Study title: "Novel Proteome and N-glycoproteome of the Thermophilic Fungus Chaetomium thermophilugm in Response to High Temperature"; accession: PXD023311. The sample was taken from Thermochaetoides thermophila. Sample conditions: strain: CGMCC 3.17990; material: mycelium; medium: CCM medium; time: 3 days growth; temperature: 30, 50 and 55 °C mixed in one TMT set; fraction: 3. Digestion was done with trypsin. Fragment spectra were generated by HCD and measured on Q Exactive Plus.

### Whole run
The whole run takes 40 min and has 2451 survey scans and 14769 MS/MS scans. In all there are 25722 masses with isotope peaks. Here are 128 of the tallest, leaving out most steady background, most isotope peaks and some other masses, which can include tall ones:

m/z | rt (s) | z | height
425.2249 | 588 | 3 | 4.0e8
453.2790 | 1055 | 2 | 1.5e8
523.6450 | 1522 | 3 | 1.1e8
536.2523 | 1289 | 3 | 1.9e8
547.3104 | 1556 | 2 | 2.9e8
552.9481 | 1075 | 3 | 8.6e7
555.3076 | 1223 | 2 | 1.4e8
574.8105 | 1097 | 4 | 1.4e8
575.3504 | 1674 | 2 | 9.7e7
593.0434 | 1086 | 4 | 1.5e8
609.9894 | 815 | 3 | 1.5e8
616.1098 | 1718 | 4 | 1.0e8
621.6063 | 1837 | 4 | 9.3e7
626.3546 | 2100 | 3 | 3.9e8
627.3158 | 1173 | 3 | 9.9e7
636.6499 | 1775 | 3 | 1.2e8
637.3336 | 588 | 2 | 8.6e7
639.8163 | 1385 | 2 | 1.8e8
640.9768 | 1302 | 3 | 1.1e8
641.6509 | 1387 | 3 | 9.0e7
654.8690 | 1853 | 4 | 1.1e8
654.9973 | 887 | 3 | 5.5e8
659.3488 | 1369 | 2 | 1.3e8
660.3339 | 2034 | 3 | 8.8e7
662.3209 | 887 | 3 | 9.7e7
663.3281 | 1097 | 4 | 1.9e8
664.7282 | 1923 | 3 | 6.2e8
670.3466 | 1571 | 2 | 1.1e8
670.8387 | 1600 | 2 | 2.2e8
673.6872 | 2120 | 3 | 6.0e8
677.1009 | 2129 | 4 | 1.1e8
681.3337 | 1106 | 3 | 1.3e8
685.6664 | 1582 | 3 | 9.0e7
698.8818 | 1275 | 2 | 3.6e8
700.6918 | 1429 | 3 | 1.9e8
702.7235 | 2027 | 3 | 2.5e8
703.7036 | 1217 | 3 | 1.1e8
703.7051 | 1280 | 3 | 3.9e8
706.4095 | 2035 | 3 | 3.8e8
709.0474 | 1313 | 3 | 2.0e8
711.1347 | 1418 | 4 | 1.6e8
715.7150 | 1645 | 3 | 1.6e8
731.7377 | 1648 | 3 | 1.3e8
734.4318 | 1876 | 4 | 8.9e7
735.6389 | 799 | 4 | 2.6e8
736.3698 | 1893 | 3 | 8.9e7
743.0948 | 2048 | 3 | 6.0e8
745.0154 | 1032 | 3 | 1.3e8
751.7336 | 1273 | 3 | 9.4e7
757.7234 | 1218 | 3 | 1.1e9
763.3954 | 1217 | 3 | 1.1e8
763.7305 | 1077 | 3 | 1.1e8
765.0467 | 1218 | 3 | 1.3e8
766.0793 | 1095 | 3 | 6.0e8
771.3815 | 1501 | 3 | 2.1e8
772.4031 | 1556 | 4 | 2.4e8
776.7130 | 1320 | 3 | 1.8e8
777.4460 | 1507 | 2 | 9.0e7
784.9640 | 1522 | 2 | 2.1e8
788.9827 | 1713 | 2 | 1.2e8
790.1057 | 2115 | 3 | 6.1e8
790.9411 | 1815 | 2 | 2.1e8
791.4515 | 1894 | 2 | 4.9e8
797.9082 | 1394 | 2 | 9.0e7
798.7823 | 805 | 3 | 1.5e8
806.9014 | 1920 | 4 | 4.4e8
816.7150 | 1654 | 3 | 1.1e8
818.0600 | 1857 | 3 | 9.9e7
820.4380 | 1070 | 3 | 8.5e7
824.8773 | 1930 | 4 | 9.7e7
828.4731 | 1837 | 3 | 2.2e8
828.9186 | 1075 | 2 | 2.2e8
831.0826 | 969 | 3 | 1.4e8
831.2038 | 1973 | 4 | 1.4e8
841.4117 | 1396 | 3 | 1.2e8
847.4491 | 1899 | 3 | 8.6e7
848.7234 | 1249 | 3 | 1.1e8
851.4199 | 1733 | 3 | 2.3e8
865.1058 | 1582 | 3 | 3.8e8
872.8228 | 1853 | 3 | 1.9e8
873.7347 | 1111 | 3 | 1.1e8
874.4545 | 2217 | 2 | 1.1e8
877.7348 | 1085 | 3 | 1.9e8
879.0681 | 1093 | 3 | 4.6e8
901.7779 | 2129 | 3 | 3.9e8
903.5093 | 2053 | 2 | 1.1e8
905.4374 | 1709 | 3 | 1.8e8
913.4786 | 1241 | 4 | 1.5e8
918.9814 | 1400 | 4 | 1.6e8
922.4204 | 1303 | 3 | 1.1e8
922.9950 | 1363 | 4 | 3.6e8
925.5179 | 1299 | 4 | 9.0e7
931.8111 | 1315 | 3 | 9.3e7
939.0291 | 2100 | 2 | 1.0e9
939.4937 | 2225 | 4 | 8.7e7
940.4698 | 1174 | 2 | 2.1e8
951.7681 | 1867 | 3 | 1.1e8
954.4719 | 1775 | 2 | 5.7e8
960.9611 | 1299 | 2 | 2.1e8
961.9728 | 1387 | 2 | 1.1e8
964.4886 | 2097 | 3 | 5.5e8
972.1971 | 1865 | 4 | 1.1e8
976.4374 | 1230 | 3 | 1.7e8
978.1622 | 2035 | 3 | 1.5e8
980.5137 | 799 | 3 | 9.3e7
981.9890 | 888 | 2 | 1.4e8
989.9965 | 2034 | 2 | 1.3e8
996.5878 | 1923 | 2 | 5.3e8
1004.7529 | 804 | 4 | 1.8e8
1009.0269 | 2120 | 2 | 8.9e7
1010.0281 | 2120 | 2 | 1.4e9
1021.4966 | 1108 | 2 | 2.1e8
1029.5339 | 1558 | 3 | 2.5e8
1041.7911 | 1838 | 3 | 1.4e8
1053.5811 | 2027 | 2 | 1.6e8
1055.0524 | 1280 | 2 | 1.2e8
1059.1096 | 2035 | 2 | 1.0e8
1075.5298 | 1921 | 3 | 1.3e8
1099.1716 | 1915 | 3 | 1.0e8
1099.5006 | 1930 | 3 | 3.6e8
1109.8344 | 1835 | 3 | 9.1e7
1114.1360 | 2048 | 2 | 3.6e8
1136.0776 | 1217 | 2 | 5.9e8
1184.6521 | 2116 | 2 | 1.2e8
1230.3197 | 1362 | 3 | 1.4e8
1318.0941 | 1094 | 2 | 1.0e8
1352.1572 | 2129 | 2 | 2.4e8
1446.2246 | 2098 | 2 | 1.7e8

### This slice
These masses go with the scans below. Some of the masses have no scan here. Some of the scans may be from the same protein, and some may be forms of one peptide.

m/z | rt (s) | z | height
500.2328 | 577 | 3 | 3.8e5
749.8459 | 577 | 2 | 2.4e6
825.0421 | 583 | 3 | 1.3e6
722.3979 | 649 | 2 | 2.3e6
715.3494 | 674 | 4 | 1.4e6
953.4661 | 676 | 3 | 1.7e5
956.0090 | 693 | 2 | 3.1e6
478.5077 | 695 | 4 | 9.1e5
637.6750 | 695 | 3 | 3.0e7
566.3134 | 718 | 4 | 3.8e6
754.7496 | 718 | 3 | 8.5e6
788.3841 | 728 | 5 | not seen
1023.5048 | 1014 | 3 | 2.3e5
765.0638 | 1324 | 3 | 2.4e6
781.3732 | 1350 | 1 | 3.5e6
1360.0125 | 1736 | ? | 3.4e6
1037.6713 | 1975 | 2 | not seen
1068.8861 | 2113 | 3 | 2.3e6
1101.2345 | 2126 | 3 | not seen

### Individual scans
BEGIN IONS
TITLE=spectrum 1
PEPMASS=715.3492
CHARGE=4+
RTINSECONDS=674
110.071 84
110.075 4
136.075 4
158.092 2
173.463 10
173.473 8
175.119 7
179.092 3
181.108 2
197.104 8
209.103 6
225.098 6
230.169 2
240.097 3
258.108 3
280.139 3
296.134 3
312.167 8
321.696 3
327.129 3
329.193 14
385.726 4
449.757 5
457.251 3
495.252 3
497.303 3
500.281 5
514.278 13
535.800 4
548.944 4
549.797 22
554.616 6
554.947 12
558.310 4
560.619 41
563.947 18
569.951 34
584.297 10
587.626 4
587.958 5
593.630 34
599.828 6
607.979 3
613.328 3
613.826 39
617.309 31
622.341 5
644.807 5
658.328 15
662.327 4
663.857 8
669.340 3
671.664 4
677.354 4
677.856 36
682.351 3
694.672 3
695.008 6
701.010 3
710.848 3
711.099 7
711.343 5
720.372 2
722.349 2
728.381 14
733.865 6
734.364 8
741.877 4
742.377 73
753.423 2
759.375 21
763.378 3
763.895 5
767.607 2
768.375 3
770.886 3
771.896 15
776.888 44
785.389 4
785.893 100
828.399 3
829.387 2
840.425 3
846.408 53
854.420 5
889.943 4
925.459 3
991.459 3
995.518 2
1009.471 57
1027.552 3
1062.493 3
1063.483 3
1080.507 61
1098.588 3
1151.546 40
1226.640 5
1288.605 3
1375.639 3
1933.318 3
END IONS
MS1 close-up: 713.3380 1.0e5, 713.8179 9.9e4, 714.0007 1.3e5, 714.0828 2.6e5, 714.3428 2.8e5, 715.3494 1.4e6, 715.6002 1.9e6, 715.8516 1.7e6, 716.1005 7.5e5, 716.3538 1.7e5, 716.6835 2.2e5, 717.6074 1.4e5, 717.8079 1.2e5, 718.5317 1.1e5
Proposed peptide: [TMT6plex]-RQQQQEAQQESHAAYSTSNQPGR
Match confidence: very strong
Next best: n/a
Ion assignments: y(1)+ (175.119); y(3)+ (329.193); y(4)+ (457.251); y(6)+ (658.328); y(7)+ (759.375); y(8)+ (846.408); y(9)+ (1009.471); y(10)+ (1080.507); y(11)+ (1151.546); y(12)+ (1288.605); y(12)++ (644.807); y(13)+ (1375.639); b(3)++ (321.696); b(4)++ (385.726); b(5)++ (449.757); b(6)+ (1027.552); b(6)++ (514.278); b(7)+ (1098.588); b(7)++ (549.797); b(8)+ (1226.640); b(8)++ (613.826); b(9)++ (677.856); b(10)++ (742.377); b(11)++ (785.893); b(12)++ (854.420); b(12)+++ (569.951); b(13)++ (889.943); b(13)+++ (593.630); b(14)++ (925.459); b(14)+++ (617.309); b(15)+++ (671.664); b(17)+++ (734.364); y(1)-NH3+ (158.092); y(3)-NH3+ (312.167); y(8)-H2O+ (828.399); y(8)-NH3+ (829.387); y(9)-H2O+ (991.459); y(10)-H2O+ (1062.493); y(10)-NH3+ (1063.483); b(2)-NH3+ (497.303); b(4)-NH3+ (753.423); b(9)-NH3++ (669.340); b(10)-NH3++ (733.865); b(11)-H2O++ (776.888); precursor-H2O++++ (710.848); precursor-NH3++++ (711.099); int. HA-CO (181.108); int. SH-CO (197.104); int. HA (209.103); int. SH (225.098); int. QE-H2O (240.097); int. QE (258.108); int. HAA (280.139); int. SHA (296.134); Imm-H (110.071); Imm-Y (136.075); tag ion (230.169); precursor-NH3++++ M+1 (711.343)

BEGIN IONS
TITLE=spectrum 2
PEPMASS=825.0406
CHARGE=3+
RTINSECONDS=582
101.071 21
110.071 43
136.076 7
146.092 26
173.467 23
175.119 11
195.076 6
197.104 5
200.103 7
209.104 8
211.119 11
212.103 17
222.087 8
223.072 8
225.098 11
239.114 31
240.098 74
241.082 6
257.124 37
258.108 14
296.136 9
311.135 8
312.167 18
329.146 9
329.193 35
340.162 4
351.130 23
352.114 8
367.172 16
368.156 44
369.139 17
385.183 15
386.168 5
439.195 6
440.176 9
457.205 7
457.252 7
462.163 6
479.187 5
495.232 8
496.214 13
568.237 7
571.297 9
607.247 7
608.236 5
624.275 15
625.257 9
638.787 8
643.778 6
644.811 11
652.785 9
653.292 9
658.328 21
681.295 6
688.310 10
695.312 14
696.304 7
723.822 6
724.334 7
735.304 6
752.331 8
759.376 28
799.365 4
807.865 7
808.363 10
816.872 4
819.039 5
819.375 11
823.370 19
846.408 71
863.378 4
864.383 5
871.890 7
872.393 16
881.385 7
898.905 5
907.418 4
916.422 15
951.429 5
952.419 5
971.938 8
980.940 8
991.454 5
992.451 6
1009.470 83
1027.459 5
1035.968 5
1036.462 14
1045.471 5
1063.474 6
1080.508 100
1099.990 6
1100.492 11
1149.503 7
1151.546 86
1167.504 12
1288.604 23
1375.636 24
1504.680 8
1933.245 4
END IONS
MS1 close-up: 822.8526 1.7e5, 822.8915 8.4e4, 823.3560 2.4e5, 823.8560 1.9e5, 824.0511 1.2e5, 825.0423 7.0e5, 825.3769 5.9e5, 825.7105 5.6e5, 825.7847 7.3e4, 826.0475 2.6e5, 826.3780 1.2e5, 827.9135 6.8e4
Relative to scan 1, this peptide measures about 385.27 Da lighter. Shared peaks include that scan's y(7)+, y(8)+, y(9)+, y(10)+, y(11)+, y(12)+, y(12)++ and y(13)+.
Proposed peptide: QQQQEAQQESHAAYSTSNQPGR
Match confidence: very strong
Next best: n/a
Ion assignments: y(1)+ (175.119); y(3)+ (329.193); y(4)+ (457.252); y(5)+ (571.297); y(6)+ (658.328); y(7)+ (759.376); y(8)+ (846.408); y(9)+ (1009.470); y(10)+ (1080.508); y(11)+ (1151.546); y(12)+ (1288.604); y(12)++ (644.811); y(13)+ (1375.636); y(14)+ (1504.680); y(15)++ (816.872); y(17)++ (916.422); y(18)++ (980.940); b(2)+ (257.124); b(3)+ (385.183); y(3)-NH3+ (312.167); y(9)-H2O+ (991.454); y(9)-NH3+ (992.451); y(10)-NH3+ (1063.474); y(15)-H2O++ (807.865); y(15)-NH3++ (808.363); y(16)-H2O++ (871.890); y(16)-NH3++ (872.393); y(17)-H2O++ (907.418); y(18)-H2O++ (971.938); y(19)-H2O++ (1035.968); y(19)-NH3++ (1036.462); y(20)-H2O++ (1099.990); y(20)-NH3++ (1100.492); b(2)-H2O+ (239.114); b(2)-NH3+ (240.098); b(3)-H2O+ (367.172); b(3)-NH3+ (368.156); b(4)-H2O+ (495.232); b(4)-NH3+ (496.214); b(5)-H2O+ (624.275); b(5)-NH3+ (625.257); b(6)-H2O+ (695.312); b(7)-H2O+ (823.370); b(8)-H2O+ (951.429); b(8)-NH3+ (952.419); b(10)-H2O+ (1167.504); b(11)-H2O++ (652.785); b(13)-H2O++ (723.822); a(1)+ (101.071); precursor-H2O+++ (819.039); int. SH-CO (197.104); int. AQ (200.103); int. HA (209.104); int. SH (225.098); int. QE (258.108); int. SHA (296.136); int. QEA-H2O (311.135); int. QEA (329.146); int. NQP (340.162); int. QQE (386.168); int. QQEA (457.205); Imm-H (110.071); Imm-Y (136.076); b(11)-H2O++ M+1 (653.292); precursor-H2O+++ M+1 (819.375)

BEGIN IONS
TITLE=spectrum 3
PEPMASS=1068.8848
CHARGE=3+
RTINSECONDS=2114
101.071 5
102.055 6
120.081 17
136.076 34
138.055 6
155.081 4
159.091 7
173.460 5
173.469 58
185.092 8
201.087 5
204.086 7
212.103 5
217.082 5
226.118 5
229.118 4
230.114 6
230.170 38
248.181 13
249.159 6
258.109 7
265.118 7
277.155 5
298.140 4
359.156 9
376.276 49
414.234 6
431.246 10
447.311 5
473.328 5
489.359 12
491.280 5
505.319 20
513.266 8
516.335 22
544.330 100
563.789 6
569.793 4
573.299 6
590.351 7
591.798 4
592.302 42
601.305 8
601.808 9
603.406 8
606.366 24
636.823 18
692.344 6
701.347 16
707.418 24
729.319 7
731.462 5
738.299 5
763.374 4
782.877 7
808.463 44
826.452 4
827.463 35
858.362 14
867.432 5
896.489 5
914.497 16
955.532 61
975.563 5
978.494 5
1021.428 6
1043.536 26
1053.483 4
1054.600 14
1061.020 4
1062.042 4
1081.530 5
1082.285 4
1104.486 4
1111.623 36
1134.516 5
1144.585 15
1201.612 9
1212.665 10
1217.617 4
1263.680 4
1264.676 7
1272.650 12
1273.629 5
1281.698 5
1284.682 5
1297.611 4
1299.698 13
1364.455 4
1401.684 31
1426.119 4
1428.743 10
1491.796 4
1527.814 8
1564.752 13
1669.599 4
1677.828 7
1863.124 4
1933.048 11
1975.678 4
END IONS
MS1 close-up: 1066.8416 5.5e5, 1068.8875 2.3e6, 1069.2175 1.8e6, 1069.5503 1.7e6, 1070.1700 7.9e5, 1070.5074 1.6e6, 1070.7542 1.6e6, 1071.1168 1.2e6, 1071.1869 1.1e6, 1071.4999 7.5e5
Proposed peptide: [TMT6plex]-SNIPWSETGAEYIVESTGVFTTTEK[TMT6plex]
Match confidence: very strong
Next best: n/a
Ion assignments: y(1)+ (376.276); y(2)+ (505.319); y(3)+ (606.366); y(4)+ (707.418); y(5)+ (808.463); y(6)+ (955.532); y(7)+ (1054.600); y(8)+ (1111.623); y(9)+ (1212.665); y(10)+ (1299.698); y(11)+ (1428.743); y(12)+ (1527.814); b(2)+ (431.246); b(3)+ (544.330); b(5)+ (827.463); b(6)+ (914.497); b(7)+ (1043.536); b(8)+ (1144.585); b(9)+ (1201.612); b(10)+ (1272.650); b(11)+ (1401.684); b(12)+ (1564.752); b(13)+ (1677.828); y(10)-H2O+ (1281.698); y(21)-H2O++ (1273.629); b(6)-H2O+ (896.489); a(3)+ (516.335); int. AE (201.087); int. TGA-H2O (212.103); int. SE (217.082); int. VE (229.118); int. TGA (230.114); int. YI-CO (249.159); int. GAE (258.109); int. YI (277.155); int. ETGA (359.156); Imm-E (102.055); Imm-F (120.081); Imm-Y (136.076); Imm-W (159.091); tag ion (230.170)

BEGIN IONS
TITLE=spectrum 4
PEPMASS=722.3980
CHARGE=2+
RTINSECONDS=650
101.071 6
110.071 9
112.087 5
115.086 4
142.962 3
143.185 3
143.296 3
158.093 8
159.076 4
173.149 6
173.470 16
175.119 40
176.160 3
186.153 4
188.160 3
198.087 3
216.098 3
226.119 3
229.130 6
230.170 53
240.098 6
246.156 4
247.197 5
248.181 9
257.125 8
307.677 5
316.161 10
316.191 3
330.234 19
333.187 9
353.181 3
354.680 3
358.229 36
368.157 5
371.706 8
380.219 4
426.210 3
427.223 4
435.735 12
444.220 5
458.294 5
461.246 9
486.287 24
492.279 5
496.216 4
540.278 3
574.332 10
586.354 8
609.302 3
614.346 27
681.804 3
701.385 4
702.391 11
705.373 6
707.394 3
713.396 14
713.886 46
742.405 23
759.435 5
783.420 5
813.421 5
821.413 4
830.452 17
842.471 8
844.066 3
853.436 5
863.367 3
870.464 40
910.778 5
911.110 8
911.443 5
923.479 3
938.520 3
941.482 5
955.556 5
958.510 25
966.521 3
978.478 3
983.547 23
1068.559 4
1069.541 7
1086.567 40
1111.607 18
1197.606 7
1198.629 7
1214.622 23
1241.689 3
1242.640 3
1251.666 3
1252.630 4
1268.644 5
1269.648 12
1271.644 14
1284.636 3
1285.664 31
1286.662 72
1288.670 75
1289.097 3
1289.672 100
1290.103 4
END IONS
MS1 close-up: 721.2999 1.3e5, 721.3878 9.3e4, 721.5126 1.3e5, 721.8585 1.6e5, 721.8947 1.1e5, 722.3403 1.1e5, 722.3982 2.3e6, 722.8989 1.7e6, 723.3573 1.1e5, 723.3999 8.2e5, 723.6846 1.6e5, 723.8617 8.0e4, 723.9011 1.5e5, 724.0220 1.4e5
Proposed peptide: [TMT6plex]-QQQQQLQSAR
Match confidence: very strong
Next best: n/a
Ion assignments: y(1)+ (175.119); y(2)+ (246.156); y(3)+ (333.187); y(4)+ (461.246); y(5)+ (574.332); y(6)+ (702.391); y(7)+ (830.452); y(8)+ (958.510); y(9)+ (1086.567); b(1)+ (358.229); b(2)+ (486.287); b(3)+ (614.346); b(4)+ (742.405); b(5)+ (870.464); b(6)+ (983.547); b(7)+ (1111.607); b(8)+ (1198.629); y(1)-NH3+ (158.093); y(2)-NH3+ (229.130); y(3)-NH3+ (316.161); y(4)-NH3+ (444.220); y(7)-NH3+ (813.421); y(8)-NH3+ (941.482); y(9)-H2O+ (1068.559); y(9)-NH3+ (1069.541); b(5)-NH3+ (853.436); b(6)-NH3+ (966.521); b(9)-H2O+ (1251.666); a(1)+ (330.234); a(2)+ (458.294); a(3)+ (586.354); a(5)+ (842.471); a(6)+ (955.556); precursor-H2O++ (713.396); precursor-NH3++ (713.886); int. SA (159.076); int. QS-H2O (198.087); int. QS (216.098); int. QQ (257.125); Imm-Q (101.071); Imm-R-NH3 (112.087); tag ion (230.170)

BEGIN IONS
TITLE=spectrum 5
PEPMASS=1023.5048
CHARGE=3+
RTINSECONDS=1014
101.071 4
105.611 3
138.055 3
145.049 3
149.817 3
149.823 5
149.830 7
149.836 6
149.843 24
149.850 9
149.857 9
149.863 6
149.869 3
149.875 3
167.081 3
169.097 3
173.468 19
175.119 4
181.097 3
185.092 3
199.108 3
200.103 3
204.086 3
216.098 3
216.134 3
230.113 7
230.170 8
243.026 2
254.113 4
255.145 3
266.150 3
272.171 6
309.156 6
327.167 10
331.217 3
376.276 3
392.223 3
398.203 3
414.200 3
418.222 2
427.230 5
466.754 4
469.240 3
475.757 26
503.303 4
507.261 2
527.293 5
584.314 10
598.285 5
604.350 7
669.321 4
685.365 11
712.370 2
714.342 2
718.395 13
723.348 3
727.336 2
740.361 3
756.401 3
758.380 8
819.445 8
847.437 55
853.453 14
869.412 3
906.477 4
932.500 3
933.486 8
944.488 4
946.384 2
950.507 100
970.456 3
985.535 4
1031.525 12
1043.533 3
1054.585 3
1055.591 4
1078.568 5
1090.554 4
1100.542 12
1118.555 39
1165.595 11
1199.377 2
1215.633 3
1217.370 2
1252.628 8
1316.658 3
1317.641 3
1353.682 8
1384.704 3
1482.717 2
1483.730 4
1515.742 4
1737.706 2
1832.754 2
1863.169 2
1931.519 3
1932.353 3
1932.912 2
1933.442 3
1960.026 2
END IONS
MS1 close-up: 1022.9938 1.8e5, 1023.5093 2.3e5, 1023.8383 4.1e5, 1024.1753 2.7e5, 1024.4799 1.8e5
Proposed peptide: [TMT6plex]-TTATNEPSSPTQAAETSSQPPATGPSAPR
Match confidence: very strong
Next best: n/a
Ion assignments: y(1)+ (175.119); y(2)+ (272.171); y(5)+ (527.293); y(6)+ (584.314); y(7)+ (685.365); y(8)+ (756.401); y(9)+ (853.453); y(9)++ (427.230); y(10)+ (950.507); y(10)++ (475.757); y(11)+ (1078.568); y(12)+ (1165.595); y(13)+ (1252.628); y(14)+ (1353.682); y(15)+ (1482.717); b(1)+ (331.217); b(3)+ (503.303); b(4)+ (604.350); b(5)+ (718.395); b(6)+ (847.437); b(7)+ (944.488); b(8)+ (1031.525); b(9)+ (1118.555); b(11)+ (1316.658); b(13)+ (1515.742); y(2)-NH3+ (255.145); y(9)-H2O++ (418.222); y(10)-H2O+ (932.500); y(10)-NH3+ (933.486); y(10)-H2O++ (466.754); b(9)-H2O+ (1100.542); a(6)+ (819.445); a(9)+ (1090.554); int. PS-H2O (167.081); int. PA (169.097); int. PT-H2O (181.097); int. PS (185.092); int. PT (199.108); int. QA (200.103); int. TN (216.098); int. TQ (230.113); int. PPA (266.150); int. PTQ-H2O (309.156); int. PTQ (327.167); int. PTQA (398.203); int. SPTQ (414.200); int. PTQAA (469.240); int. PSSPTQ (598.285); Imm-Q (101.071); tag ion (230.170); y(15)+ M+1 (1483.730)

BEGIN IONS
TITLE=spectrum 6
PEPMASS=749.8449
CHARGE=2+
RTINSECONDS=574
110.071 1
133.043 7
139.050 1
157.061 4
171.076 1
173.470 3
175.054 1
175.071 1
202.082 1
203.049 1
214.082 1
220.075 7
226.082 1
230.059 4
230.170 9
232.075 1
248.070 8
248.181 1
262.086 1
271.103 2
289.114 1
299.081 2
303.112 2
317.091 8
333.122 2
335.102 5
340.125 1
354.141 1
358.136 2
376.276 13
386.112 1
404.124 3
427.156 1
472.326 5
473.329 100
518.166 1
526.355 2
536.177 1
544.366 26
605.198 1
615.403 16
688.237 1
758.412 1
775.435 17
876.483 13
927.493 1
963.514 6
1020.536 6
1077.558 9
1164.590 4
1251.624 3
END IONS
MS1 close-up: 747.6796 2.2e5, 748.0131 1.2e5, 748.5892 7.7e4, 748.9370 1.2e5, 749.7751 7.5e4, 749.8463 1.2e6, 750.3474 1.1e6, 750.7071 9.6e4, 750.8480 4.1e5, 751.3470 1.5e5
Proposed peptide: C[Carbamidomethyl]SSSGGSTC[Carbamidomethyl]AAPK[TMT6plex]
Match confidence: very strong
Next best: n/a
Ion assignments: y(1)+ (376.276); y(2)+ (473.329); y(3)+ (544.366); y(4)+ (615.403); y(5)+ (775.435); y(6)+ (876.483); y(7)+ (963.514); y(8)+ (1020.536); y(9)+ (1077.558); y(10)+ (1164.590); y(11)+ (1251.624); b(2)+ (248.070); b(3)+ (335.102); b(6)+ (536.177); y(3)-H2O+ (526.355); y(5)-NH3+ (758.412); b(2)-H2O+ (230.059); b(3)-H2O+ (317.091); b(4)-H2O+ (404.124); b(6)-H2O+ (518.166); b(7)-H2O+ (605.198); a(1)+ (133.043); a(2)+ (220.075); int. SS-H2O (157.061); int. SS (175.071); int. SGG (202.082); int. C[Carbamidomethyl]A (232.075); int. TC[Carbamidomethyl] (262.086); int. SSGG (289.114); int. C[Carbamidomethyl]AA (303.112); int. TC[Carbamidomethyl]A (333.122); tag ion (230.170)

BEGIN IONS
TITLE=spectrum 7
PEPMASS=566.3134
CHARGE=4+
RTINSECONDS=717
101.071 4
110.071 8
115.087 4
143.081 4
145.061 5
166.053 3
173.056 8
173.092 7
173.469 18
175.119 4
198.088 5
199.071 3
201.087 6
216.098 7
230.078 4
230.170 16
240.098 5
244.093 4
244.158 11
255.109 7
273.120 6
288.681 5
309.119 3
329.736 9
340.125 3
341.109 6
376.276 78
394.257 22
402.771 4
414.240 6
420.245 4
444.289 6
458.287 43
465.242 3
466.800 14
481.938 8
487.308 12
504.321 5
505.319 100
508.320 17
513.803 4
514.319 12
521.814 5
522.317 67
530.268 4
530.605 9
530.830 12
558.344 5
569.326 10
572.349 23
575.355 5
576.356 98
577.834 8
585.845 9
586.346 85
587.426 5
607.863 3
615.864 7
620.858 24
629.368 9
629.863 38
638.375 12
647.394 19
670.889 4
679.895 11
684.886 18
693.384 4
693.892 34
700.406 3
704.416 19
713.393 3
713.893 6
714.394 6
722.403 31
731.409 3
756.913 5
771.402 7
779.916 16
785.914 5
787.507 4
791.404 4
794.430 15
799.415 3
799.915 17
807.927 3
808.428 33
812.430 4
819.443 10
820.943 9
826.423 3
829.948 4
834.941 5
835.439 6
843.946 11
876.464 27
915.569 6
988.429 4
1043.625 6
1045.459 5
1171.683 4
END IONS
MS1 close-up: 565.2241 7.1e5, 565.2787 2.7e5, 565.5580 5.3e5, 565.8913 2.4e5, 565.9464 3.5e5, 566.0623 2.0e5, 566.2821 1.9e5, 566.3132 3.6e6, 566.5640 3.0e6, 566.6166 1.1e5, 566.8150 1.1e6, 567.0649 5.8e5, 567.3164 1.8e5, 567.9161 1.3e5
Proposed peptide: [TMT6plex]-K[TMT6plex]AEQQQSQGN[Deamidated]GAAEK[TMT6plex]
Match confidence: very strong
Next best: n/a
Ion assignments: y(1)+ (376.276); y(2)+ (505.319); y(3)+ (576.356); y(3)++ (288.681); y(4)+ (647.394); y(5)+ (704.416); y(6)+ (819.443); y(7)+ (876.464); b(1)+ (587.426); b(2)++ (329.736); b(3)+ (787.507); b(3)++ (394.257); b(4)+ (915.569); b(4)++ (458.287); b(5)+ (1043.625); b(5)++ (522.317); b(6)+ (1171.683); b(6)++ (586.346); b(7)++ (629.863); b(8)++ (693.892); b(9)++ (722.403); b(10)++ (779.916); b(11)++ (808.428); b(12)++ (843.946); y(2)-H2O+ (487.308); y(2)-H2O++ (244.158); y(3)-H2O+ (558.344); b(5)-NH3++ (513.803); b(6)-NH3++ (577.834); b(7)-H2O++ (620.858); b(8)-H2O++ (684.886); b(9)-H2O++ (713.393); b(9)-NH3++ (713.893); b(10)-NH3++ (771.402); b(11)-H2O++ (799.415); b(11)-NH3++ (799.915); b(12)-H2O++ (834.941); b(12)-NH3++ (835.439); int. AA-CO (115.087); int. AA (143.081); int. GN[Deamidated]-CO (145.061); int. GN[Deamidated] (173.056); int. AE-CO (173.092); int. QS-H2O (198.088); int. AE (201.087); int. QS (216.098); int. GN[Deamidated]G (230.078); int. N[Deamidated]GA (244.093); int. SQG-H2O (255.109); int. SQG (273.120); Imm-Q (101.071); tag ion (230.170); b(9)-NH3++ M+1 (714.394)

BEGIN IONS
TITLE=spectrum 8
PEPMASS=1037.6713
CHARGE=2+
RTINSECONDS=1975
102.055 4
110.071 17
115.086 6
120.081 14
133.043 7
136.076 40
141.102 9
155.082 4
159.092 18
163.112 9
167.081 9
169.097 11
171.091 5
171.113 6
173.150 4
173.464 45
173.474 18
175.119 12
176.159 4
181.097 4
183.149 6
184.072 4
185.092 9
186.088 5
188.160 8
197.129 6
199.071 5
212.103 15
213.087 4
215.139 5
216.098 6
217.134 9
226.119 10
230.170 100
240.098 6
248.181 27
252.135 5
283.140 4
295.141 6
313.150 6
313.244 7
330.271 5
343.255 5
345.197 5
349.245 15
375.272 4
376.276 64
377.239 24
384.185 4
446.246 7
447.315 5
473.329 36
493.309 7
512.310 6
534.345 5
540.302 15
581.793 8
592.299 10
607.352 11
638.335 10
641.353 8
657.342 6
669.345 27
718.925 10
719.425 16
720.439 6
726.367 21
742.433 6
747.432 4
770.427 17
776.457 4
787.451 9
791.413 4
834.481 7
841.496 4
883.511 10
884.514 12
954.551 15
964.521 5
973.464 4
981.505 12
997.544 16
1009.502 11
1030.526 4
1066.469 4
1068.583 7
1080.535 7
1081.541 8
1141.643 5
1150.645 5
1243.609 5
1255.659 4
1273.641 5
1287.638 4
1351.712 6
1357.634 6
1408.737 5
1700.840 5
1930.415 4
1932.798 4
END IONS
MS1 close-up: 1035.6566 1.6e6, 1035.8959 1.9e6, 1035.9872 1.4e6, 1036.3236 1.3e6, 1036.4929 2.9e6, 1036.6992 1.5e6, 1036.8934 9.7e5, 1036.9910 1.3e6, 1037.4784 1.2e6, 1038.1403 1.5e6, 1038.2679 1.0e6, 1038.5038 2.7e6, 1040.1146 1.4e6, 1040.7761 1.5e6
Proposed peptide: no confident match

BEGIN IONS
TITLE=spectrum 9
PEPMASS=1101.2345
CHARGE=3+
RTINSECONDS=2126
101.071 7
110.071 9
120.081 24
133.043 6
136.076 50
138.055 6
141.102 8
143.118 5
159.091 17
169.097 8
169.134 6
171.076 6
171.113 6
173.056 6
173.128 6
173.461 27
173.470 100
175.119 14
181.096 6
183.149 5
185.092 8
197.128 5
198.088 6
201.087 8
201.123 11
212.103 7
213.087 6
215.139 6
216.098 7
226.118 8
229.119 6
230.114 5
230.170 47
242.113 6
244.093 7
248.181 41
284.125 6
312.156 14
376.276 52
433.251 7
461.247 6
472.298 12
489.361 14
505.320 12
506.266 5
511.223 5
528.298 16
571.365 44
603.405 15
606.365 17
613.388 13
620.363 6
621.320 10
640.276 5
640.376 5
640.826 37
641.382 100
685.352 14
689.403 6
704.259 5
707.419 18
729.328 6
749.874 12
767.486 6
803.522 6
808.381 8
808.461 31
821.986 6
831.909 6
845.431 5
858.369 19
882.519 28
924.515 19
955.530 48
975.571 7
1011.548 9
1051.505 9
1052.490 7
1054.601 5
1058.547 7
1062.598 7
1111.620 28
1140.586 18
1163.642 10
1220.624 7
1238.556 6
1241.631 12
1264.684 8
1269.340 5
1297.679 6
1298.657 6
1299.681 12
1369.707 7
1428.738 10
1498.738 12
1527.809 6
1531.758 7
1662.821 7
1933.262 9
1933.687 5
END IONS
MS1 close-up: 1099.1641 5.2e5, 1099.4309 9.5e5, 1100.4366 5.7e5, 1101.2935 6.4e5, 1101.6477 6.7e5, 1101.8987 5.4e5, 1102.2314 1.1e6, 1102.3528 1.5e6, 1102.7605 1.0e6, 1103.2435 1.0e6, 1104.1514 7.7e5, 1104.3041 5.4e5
Relative to scan 3, the neutral mass is about 97.05 Da heavier. Recurring here: scan 3's y(3)+, y(4)+, y(5)+, y(6)+, y(7)+, y(8)+, y(11)+ and y(12)+. Moved by the same mass: that scan's b(2)+ to 528.298 (b(3)+ here), b(3)+ to 641.382 (b(4)+ here), b(5)+ to 924.515 (b(6)+ here), b(6)+ to 1011.548 (b(7)+ here), b(7)+ to 1140.586 (b(8)+ here).
Proposed peptide: [TMT6plex]-PSNIPWSETGAEYIVESTGVFTTTEK[TMT6plex]
Match confidence: very strong
Next best: n/a
Ion assignments: y(1)+ (376.276); y(2)+ (505.320); y(3)+ (606.365); y(4)+ (707.419); y(5)+ (808.461); y(6)+ (955.530); y(7)+ (1054.601); y(8)+ (1111.620); y(11)+ (1428.738); y(12)+ (1527.809); b(3)+ (528.298); b(4)+ (641.382); b(6)+ (924.515); b(7)+ (1011.548); b(8)+ (1140.586); b(9)+ (1241.631); b(10)+ (1298.657); b(11)+ (1369.707); b(12)+ (1498.738); y(4)-H2O+ (689.403); a(4)+ (613.388); int. TGA-H2O (212.103); int. TGA (230.114); Imm-F (120.081); Imm-Y (136.076); Imm-W (159.091); tag ion (230.170)

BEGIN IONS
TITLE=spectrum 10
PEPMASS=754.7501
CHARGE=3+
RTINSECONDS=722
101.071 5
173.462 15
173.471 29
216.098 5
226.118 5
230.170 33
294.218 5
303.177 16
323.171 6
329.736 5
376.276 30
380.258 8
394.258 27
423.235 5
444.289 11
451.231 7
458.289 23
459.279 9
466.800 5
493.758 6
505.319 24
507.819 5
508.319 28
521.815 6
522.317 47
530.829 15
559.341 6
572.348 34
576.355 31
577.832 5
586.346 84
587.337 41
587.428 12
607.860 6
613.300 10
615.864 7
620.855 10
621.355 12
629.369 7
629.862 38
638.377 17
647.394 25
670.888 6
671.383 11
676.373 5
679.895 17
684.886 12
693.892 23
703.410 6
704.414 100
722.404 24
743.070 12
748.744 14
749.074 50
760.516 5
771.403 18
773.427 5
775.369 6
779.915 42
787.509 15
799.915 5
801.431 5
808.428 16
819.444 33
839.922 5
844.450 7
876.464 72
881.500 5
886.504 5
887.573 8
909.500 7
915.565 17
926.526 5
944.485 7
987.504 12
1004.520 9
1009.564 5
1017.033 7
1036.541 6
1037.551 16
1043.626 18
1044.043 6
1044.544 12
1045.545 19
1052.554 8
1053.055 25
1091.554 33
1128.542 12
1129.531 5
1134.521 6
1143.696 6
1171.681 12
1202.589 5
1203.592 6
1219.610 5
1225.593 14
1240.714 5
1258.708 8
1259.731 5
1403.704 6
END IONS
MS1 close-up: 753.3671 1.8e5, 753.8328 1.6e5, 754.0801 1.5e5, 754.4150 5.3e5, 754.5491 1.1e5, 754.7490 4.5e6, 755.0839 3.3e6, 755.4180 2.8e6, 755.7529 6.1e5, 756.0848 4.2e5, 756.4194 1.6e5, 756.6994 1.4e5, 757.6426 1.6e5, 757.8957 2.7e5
Same neutral mass as scan 7, at another charge and at about the same time. The peaks in common include scan 7's b(11)++, y(1)+, y(2)+, y(3)+, y(4)+, y(5)+, y(6)+ and y(7)+.
Proposed peptide: [TMT6plex]-K[TMT6plex]AEQQQSQGN[Deamidated]GAAEK[TMT6plex]
Match confidence: very strong
Next best: n/a
Ion assignments: y(1)+ (376.276); y(2)+ (505.319); y(3)+ (576.355); y(4)+ (647.394); y(5)+ (704.414); y(6)+ (819.444); y(7)+ (876.464); y(8)+ (1004.520); y(9)+ (1091.554); y(10)+ (1219.610); b(1)+ (587.428); b(1)++ (294.218); b(2)++ (329.736); b(3)+ (787.509); b(3)++ (394.258); b(4)+ (915.565); b(4)++ (458.289); b(5)+ (1043.626); b(5)++ (522.317); b(6)+ (1171.681); b(6)++ (586.346); b(7)+ (1258.708); b(7)++ (629.862); b(8)++ (693.892); b(9)++ (722.404); b(10)++ (779.915); b(11)++ (808.428); y(6)-H2O+ (801.431); y(8)-NH3+ (987.504); y(8)-H2O++ (493.758); y(10)-NH3+ (1202.589); b(6)-NH3++ (577.832); b(7)-H2O+ (1240.714); b(7)-H2O++ (620.855); b(7)-NH3++ (621.355); b(8)-H2O++ (684.886); b(10)-NH3++ (771.403); b(11)-NH3++ (799.915); a(4)+ (887.573); a(6)+ (1143.696); precursor-H2O+++ (748.744); precursor-NH3+++ (749.074); int. QS (216.098); Imm-Q (101.071); tag ion (230.170); y(10)-NH3+ M+1 (1203.592)

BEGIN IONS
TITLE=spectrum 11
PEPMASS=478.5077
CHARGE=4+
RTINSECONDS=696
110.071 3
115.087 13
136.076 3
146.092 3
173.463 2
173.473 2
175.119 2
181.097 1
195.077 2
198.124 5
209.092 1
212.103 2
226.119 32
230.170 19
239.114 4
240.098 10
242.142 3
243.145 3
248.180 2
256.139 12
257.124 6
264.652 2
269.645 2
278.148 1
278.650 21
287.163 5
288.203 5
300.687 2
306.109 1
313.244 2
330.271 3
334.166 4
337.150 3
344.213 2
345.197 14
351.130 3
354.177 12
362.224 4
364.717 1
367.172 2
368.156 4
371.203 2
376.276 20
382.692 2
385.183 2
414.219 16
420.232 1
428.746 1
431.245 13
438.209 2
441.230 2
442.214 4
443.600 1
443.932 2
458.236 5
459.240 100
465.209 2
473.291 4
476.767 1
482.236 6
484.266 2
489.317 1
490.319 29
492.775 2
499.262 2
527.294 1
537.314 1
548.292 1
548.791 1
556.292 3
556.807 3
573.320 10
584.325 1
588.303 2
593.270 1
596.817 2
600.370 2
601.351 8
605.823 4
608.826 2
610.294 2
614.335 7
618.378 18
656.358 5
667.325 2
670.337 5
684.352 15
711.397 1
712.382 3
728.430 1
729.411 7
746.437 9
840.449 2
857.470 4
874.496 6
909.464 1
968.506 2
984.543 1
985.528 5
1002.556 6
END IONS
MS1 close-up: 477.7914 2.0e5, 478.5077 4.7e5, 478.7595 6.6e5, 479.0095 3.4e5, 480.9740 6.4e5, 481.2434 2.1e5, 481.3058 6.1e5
Proposed peptide: [TMT6plex]-DNPQPQQQQQNK[TMT6plex]
Match confidence: very strong
Next best: n/a
Ion assignments: y(1)+ (376.276); y(2)+ (490.319); y(3)+ (618.378); y(4)+ (746.437); y(5)+ (874.496); y(6)+ (1002.556); y(8)++ (614.335); b(1)+ (345.197); b(2)+ (459.240); b(3)+ (556.292); b(4)+ (684.352); b(6)+ (909.464); y(2)-NH3+ (473.291); y(3)-H2O+ (600.370); y(3)-NH3+ (601.351); y(4)-H2O+ (728.430); y(4)-NH3+ (729.411); y(5)-NH3+ (857.470); y(6)-NH3+ (985.528); y(8)-NH3++ (605.823); b(2)-H2O+ (441.230); b(2)-NH3+ (442.214); b(4)-NH3+ (667.325); a(2)+ (431.245); a(4)+ (656.358); int. PQ-CO (198.124); int. NP (212.103); int. PQ (226.119); int. QQ (257.124); int. QPQ (354.177); int. QQQ (385.183); int. QPQQ (482.236); int. PQQQQ (610.294); tag ion (230.170)

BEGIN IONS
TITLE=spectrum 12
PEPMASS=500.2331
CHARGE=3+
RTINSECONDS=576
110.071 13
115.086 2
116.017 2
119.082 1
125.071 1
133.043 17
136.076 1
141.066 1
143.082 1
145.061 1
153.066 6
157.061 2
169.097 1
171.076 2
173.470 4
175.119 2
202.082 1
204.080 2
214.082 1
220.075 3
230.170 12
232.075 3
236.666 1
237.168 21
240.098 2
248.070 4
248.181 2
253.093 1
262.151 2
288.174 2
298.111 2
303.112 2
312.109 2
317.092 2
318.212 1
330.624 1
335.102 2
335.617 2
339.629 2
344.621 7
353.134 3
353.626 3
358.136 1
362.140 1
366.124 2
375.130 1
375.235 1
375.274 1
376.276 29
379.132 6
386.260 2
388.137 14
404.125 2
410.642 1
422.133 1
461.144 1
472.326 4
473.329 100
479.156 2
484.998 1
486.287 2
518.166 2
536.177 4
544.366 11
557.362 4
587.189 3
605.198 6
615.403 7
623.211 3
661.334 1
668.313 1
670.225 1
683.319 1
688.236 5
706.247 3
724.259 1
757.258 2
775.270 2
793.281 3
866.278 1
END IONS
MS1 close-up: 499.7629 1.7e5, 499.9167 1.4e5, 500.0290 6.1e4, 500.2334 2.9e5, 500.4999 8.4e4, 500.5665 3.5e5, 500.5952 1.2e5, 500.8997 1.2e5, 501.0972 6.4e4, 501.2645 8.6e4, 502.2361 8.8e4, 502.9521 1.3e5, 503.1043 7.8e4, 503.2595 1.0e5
The same neutral mass as scan 6, at another charge and at about the same time. The peaks in common include that scan's b(2)+, b(3)+, b(6)+, y(1)+, y(2)+, y(3)+ and y(4)+.
Proposed peptide: C[Carbamidomethyl]SSSGGSTC[Carbamidomethyl]AAPK[TMT6plex]
Match confidence: very strong
Next best: n/a
Ion assignments: y(1)+ (376.276); y(2)+ (473.329); y(2)++ (237.168); y(3)+ (544.366); y(4)+ (615.403); b(2)+ (248.070); b(3)+ (335.102); b(4)+ (422.133); b(5)+ (479.156); b(6)+ (536.177); b(7)+ (623.211); b(8)+ (724.259); b(3)-H2O+ (317.092); b(4)-H2O+ (404.125); b(5)-H2O+ (461.144); b(6)-H2O+ (518.166); b(7)-H2O+ (605.198); b(8)-H2O+ (706.247); b(9)-H2O+ (866.278); a(1)+ (133.043); a(2)+ (220.075); int. AA-CO (115.086); int. AA (143.082); int. SG (145.061); int. AP (169.097); int. SGG (202.082); int. C[Carbamidomethyl]A-CO (204.080); int. C[Carbamidomethyl]A (232.075); int. C[Carbamidomethyl]AA (303.112); tag ion (230.170)

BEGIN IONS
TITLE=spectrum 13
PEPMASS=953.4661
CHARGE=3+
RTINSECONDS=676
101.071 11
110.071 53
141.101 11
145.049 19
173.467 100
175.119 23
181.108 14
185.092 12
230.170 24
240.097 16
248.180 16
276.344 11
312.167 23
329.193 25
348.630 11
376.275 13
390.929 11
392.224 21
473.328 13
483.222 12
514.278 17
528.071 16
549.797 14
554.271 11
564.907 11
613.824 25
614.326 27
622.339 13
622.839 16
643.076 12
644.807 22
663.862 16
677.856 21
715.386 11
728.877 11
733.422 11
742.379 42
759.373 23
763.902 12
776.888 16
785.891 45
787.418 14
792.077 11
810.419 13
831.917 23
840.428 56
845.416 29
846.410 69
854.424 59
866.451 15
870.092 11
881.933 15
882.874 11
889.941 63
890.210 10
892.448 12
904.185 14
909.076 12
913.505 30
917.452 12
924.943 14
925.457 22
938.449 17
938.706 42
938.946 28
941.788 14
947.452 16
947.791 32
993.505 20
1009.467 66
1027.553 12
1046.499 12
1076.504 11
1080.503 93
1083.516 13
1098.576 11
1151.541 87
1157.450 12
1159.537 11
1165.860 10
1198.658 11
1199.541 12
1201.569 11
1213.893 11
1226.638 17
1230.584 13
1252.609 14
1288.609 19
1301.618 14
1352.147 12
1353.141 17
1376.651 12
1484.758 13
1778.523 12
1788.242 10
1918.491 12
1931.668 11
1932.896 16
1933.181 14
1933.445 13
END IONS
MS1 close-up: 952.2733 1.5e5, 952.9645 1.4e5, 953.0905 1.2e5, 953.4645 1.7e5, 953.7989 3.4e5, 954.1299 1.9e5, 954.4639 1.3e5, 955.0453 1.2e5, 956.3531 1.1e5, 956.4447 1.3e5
The same neutral mass as scan 1, in a different charge state and at about the same time. The peaks in common include scan 1's y(3)+, y(7)+, y(8)+, y(9)+, y(10)+, y(11)+, y(12)+ and y(12)++.
Proposed peptide: [TMT6plex]-RQQQQEAQQESHAAYSTSNQPGR
Match confidence: very strong
Next best: n/a
Ion assignments: y(1)+ (175.119); y(3)+ (329.193); y(7)+ (759.373); y(8)+ (846.410); y(9)+ (1009.467); y(10)+ (1080.503); y(11)+ (1151.541); y(12)+ (1288.609); y(12)++ (644.807); b(6)+ (1027.553); b(6)++ (514.278); b(7)+ (1098.576); b(7)++ (549.797); b(8)+ (1226.638); b(8)++ (613.824); b(9)++ (677.856); b(10)++ (742.379); b(11)++ (785.891); b(12)++ (854.424); b(13)++ (889.941); b(14)++ (925.457); b(19)++ (1201.569); y(3)-NH3+ (312.167); y(5)-NH3+ (554.271); b(11)-H2O++ (776.888); b(12)-H2O++ (845.416); precursor-H2O+++ (947.452); precursor-NH3+++ (947.791); Imm-Q (101.071); Imm-H (110.071); tag ion (230.170); b(8)++ M+1 (614.326)

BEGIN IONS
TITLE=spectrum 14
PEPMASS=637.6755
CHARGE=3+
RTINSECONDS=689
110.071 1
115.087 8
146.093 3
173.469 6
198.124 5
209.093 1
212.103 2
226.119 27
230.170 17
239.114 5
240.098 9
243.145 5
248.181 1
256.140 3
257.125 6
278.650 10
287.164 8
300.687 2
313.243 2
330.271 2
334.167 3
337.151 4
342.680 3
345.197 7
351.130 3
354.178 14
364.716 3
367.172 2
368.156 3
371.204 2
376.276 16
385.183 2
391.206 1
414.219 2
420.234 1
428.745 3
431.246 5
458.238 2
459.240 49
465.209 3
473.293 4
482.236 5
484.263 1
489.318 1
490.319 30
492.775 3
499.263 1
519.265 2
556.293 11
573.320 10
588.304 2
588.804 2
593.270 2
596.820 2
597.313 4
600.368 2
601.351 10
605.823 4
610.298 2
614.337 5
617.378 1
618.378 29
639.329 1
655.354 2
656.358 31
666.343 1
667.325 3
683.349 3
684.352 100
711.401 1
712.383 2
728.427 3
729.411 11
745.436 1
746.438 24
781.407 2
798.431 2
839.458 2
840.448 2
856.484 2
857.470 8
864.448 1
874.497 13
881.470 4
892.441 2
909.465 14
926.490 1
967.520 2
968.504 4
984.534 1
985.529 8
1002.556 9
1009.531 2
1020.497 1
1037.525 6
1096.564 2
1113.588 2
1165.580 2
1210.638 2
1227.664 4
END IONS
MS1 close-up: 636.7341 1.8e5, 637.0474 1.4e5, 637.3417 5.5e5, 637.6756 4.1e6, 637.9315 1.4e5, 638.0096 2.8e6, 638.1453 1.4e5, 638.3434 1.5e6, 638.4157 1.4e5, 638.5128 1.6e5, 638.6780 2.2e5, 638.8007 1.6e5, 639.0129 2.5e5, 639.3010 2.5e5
Same neutral mass as scan 11, at another charge and at about the same time. The peaks in common include that scan's b(6)+, y(1)+, y(2)+, y(3)+, y(4)+, y(5)+, y(6)+ and y(8)++.
Proposed peptide: [TMT6plex]-DNPQPQQQQQNK[TMT6plex]
Match confidence: very strong
Next best: n/a
Ion assignments: y(1)+ (376.276); y(2)+ (490.319); y(3)+ (618.378); y(4)+ (746.438); y(5)+ (874.497); y(6)+ (1002.556); y(8)+ (1227.664); y(8)++ (614.337); b(1)+ (345.197); b(2)+ (459.240); b(3)+ (556.293); b(4)+ (684.352); b(5)+ (781.407); b(6)+ (909.465); b(7)+ (1037.525); b(8)+ (1165.580); y(2)-NH3+ (473.293); y(3)-H2O+ (600.368); y(3)-NH3+ (601.351); y(4)-H2O+ (728.427); y(4)-NH3+ (729.411); y(5)-NH3+ (857.470); y(6)-NH3+ (985.529); y(7)-NH3+ (1113.588); y(8)-NH3+ (1210.638); y(8)-NH3++ (605.823); b(4)-H2O+ (666.343); b(4)-NH3+ (667.325); b(6)-NH3+ (892.441); b(7)-NH3+ (1020.497); a(2)+ (431.246); a(4)+ (656.358); a(6)+ (881.470); a(7)+ (1009.531); int. PQ-CO (198.124); int. NP (212.103); int. PQ (226.119); int. QQ (257.125); int. QPQ (354.178); int. QQQ (385.183); int. QPQQ (482.236); int. PQQQQ (610.298); tag ion (230.170)

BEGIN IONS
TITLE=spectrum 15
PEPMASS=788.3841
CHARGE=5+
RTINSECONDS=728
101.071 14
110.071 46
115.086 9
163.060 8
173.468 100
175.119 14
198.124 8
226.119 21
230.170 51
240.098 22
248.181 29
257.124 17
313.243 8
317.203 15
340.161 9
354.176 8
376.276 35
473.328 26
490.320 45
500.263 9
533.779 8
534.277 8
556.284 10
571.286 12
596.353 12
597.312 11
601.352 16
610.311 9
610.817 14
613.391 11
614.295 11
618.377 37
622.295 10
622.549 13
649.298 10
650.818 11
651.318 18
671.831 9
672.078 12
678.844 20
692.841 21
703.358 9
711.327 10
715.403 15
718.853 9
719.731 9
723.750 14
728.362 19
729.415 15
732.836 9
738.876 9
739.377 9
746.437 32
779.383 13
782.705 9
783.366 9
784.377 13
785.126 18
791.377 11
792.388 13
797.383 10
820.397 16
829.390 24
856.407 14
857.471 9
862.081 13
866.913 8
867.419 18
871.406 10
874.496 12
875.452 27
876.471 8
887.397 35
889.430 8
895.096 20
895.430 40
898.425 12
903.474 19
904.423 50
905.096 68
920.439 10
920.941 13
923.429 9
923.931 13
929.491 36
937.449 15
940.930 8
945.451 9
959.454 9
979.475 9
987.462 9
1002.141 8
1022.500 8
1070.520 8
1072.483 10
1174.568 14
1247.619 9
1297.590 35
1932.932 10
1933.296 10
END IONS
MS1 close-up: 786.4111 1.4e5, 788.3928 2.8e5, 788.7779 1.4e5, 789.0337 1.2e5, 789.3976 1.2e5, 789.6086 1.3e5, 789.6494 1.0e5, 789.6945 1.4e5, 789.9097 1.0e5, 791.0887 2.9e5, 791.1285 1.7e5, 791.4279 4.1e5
Relative to scan 14, this peptide measures about 2026.88 Da heavier. Recurring here: that scan's y(1)+, y(2)+, y(3)+, y(4)+ and y(5)+.
Proposed peptide: [TMT6plex]-SPMLGHNSGHHAQQEPYRDNPQPQQQQQNK[TMT6plex]
Match confidence: strong
Next best: n/a
Ion assignments: y(1)+ (376.276); y(2)+ (490.320); y(3)+ (618.377); y(4)+ (746.437); y(5)+ (874.496); b(1)+ (317.203); b(5)+ (715.403); b(10)+ (1247.619); b(11)++ (692.841); b(12)++ (728.362); b(13)++ (792.388); b(14)+++ (571.286); b(15)++ (920.941); b(15)+++ (614.295); b(19)+++ (791.377); b(20)+++ (829.390); b(22)+++ (904.423); b(24)+++ (979.475); y(3)-NH3+ (601.352); y(4)-NH3+ (729.415); y(5)-NH3+ (857.471); int. NPQ (340.161); int. QPQ (354.176); Imm-Q (101.071); Imm-H (110.071); tag ion (230.170)

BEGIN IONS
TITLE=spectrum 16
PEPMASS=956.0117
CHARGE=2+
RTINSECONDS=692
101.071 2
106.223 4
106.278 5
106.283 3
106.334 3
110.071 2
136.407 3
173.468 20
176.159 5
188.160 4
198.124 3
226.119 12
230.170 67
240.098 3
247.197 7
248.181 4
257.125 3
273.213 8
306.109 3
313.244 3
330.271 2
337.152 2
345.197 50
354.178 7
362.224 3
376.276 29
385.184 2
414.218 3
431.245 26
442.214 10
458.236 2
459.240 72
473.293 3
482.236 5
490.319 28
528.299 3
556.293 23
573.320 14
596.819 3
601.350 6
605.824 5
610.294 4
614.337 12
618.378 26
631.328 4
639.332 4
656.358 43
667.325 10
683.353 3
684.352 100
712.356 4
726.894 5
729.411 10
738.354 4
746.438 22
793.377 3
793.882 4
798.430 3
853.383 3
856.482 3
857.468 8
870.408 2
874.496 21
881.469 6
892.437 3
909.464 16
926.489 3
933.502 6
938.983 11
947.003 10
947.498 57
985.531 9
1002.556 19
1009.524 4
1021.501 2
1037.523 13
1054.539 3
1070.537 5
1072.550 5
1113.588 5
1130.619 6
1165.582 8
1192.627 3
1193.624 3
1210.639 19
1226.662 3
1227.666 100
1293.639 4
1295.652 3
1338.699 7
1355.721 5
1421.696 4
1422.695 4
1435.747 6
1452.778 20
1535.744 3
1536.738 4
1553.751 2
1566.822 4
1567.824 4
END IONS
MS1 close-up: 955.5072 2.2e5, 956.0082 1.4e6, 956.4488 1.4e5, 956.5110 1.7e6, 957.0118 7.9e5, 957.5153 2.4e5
Same neutral mass as scan 14, in a different charge state and at about the same time. The peaks in common include that scan's y(1)+, y(2)+, y(3)+, y(4)+, y(5)+, y(6)+, y(8)+ and y(8)++.
Proposed peptide: [TMT6plex]-DNPQPQQQQQNK[TMT6plex]
Match confidence: very strong
Next best: n/a
Ion assignments: y(1)+ (376.276); y(2)+ (490.319); y(3)+ (618.378); y(4)+ (746.438); y(5)+ (874.496); y(6)+ (1002.556); y(7)+ (1130.619); y(8)+ (1227.666); y(8)++ (614.337); y(9)+ (1355.721); y(10)+ (1452.778); y(10)++ (726.894); y(11)+ (1566.822); b(1)+ (345.197); b(2)+ (459.240); b(3)+ (556.293); b(4)+ (684.352); b(6)+ (909.464); b(7)+ (1037.523); b(8)+ (1165.582); b(9)+ (1293.639); b(10)+ (1421.696); b(11)+ (1535.744); y(2)-NH3+ (473.293); y(3)-NH3+ (601.350); y(4)-NH3+ (729.411); y(5)-NH3+ (857.468); y(6)-NH3+ (985.531); y(7)-NH3+ (1113.588); y(8)-NH3+ (1210.639); y(8)-NH3++ (605.824); y(9)-NH3+ (1338.699); y(10)-NH3+ (1435.747); b(2)-NH3+ (442.214); b(4)-NH3+ (667.325); b(6)-NH3+ (892.437); a(2)+ (431.245); a(3)+ (528.299); a(4)+ (656.358); a(6)+ (881.469); a(7)+ (1009.524); precursor-H2O++ (947.003); precursor-NH3++ (947.498); int. PQ-CO (198.124); int. PQ (226.119); int. QQ (257.125); int. QPQ (354.178); int. QQQ (385.184); int. QPQQ (482.236); int. PQQQQ (610.294); int. PQQQQQ (738.354); Imm-Q (101.071); tag ion (230.170); b(10)+ M+1 (1422.695); b(11)+ M+1 (1536.738); y(11)+ M+1 (1567.824)

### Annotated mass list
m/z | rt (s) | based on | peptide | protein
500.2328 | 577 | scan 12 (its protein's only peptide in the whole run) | C[Carbamidomethyl]SSSGGSTC[Carbamidomethyl]AAPK[TMT6plex] | SH3b domain-containing protein (G0RZV2) (rests on one peptide)
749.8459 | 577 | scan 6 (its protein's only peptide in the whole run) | C[Carbamidomethyl]SSSGGSTC[Carbamidomethyl]AAPK[TMT6plex] | SH3b domain-containing protein (G0RZV2) (rests on one peptide)
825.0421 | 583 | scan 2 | QQQQEAQQESHAAYSTSNQPGR | PSP1 C-terminal domain-containing protein (G0RZ95)
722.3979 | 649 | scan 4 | [TMT6plex]-QQQQQLQSAR | PSP1 C-terminal domain-containing protein (G0RZ95)
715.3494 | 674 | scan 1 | [TMT6plex]-RQQQQEAQQESHAAYSTSNQPGR | PSP1 C-terminal domain-containing protein (G0RZ95)
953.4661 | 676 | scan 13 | [TMT6plex]-RQQQQEAQQESHAAYSTSNQPGR | PSP1 C-terminal domain-containing protein (G0RZ95)
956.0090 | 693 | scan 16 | [TMT6plex]-DNPQPQQQQQNK[TMT6plex] | Chitin synthase (G0SE66)
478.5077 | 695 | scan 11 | [TMT6plex]-DNPQPQQQQQNK[TMT6plex] | Chitin synthase (G0SE66)
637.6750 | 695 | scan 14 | [TMT6plex]-DNPQPQQQQQNK[TMT6plex] | Chitin synthase (G0SE66)
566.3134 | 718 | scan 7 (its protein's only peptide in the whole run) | [TMT6plex]-K[TMT6plex]AEQQQSQGN[Deamidated]GAAEK[TMT6plex] | Putative phosphatidylinositol transporter protein (G0S2K5) (rests on one peptide)
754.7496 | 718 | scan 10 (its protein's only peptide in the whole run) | [TMT6plex]-K[TMT6plex]AEQQQSQGN[Deamidated]GAAEK[TMT6plex] | Putative phosphatidylinositol transporter protein (G0S2K5) (rests on one peptide)
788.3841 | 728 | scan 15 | [TMT6plex]-SPMLGHNSGHHAQQEPYRDNPQPQQQQQNK[TMT6plex] | Chitin synthase (G0SE66)
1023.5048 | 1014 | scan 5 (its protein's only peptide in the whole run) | [TMT6plex]-TTATNEPSSPTQAAETSSQPPATGPSAPR | Uncharacterized protein (G0S5W5) (rests on one peptide)
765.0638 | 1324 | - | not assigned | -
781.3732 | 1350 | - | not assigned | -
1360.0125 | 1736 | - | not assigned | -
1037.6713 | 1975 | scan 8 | not assigned | -
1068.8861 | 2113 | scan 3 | [TMT6plex]-SNIPWSETGAEYIVESTGVFTTTEK[TMT6plex] | Glyceraldehyde-3-phosphate dehydrogenase (G0RXZ8)
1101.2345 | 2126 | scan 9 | [TMT6plex]-PSNIPWSETGAEYIVESTGVFTTTEK[TMT6plex] | Glyceraldehyde-3-phosphate dehydrogenase (G0RXZ8)

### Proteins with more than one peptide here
- Scans 1, 2, 4 and 13: 3 peptides of PSP1 C-terminal domain-containing protein (CTHT_0002170, G0RZ95, Chaetomium thermophilum). These scans cover residues 297-306 and 754-776 of its 907 residues.
- Scans 3 and 9: 2 peptides of Glyceraldehyde-3-phosphate dehydrogenase (CTHT_0004880, G0RXZ8, Chaetomium thermophilum). These scans cover residues 81-106 of its 338 residues.
- Scans 11, 14, 15 and 16: 2 peptides of Chitin synthase (CTHT_0062640, G0SE66, Chaetomium thermophilum). These scans cover residues 111-140 of its 890 residues.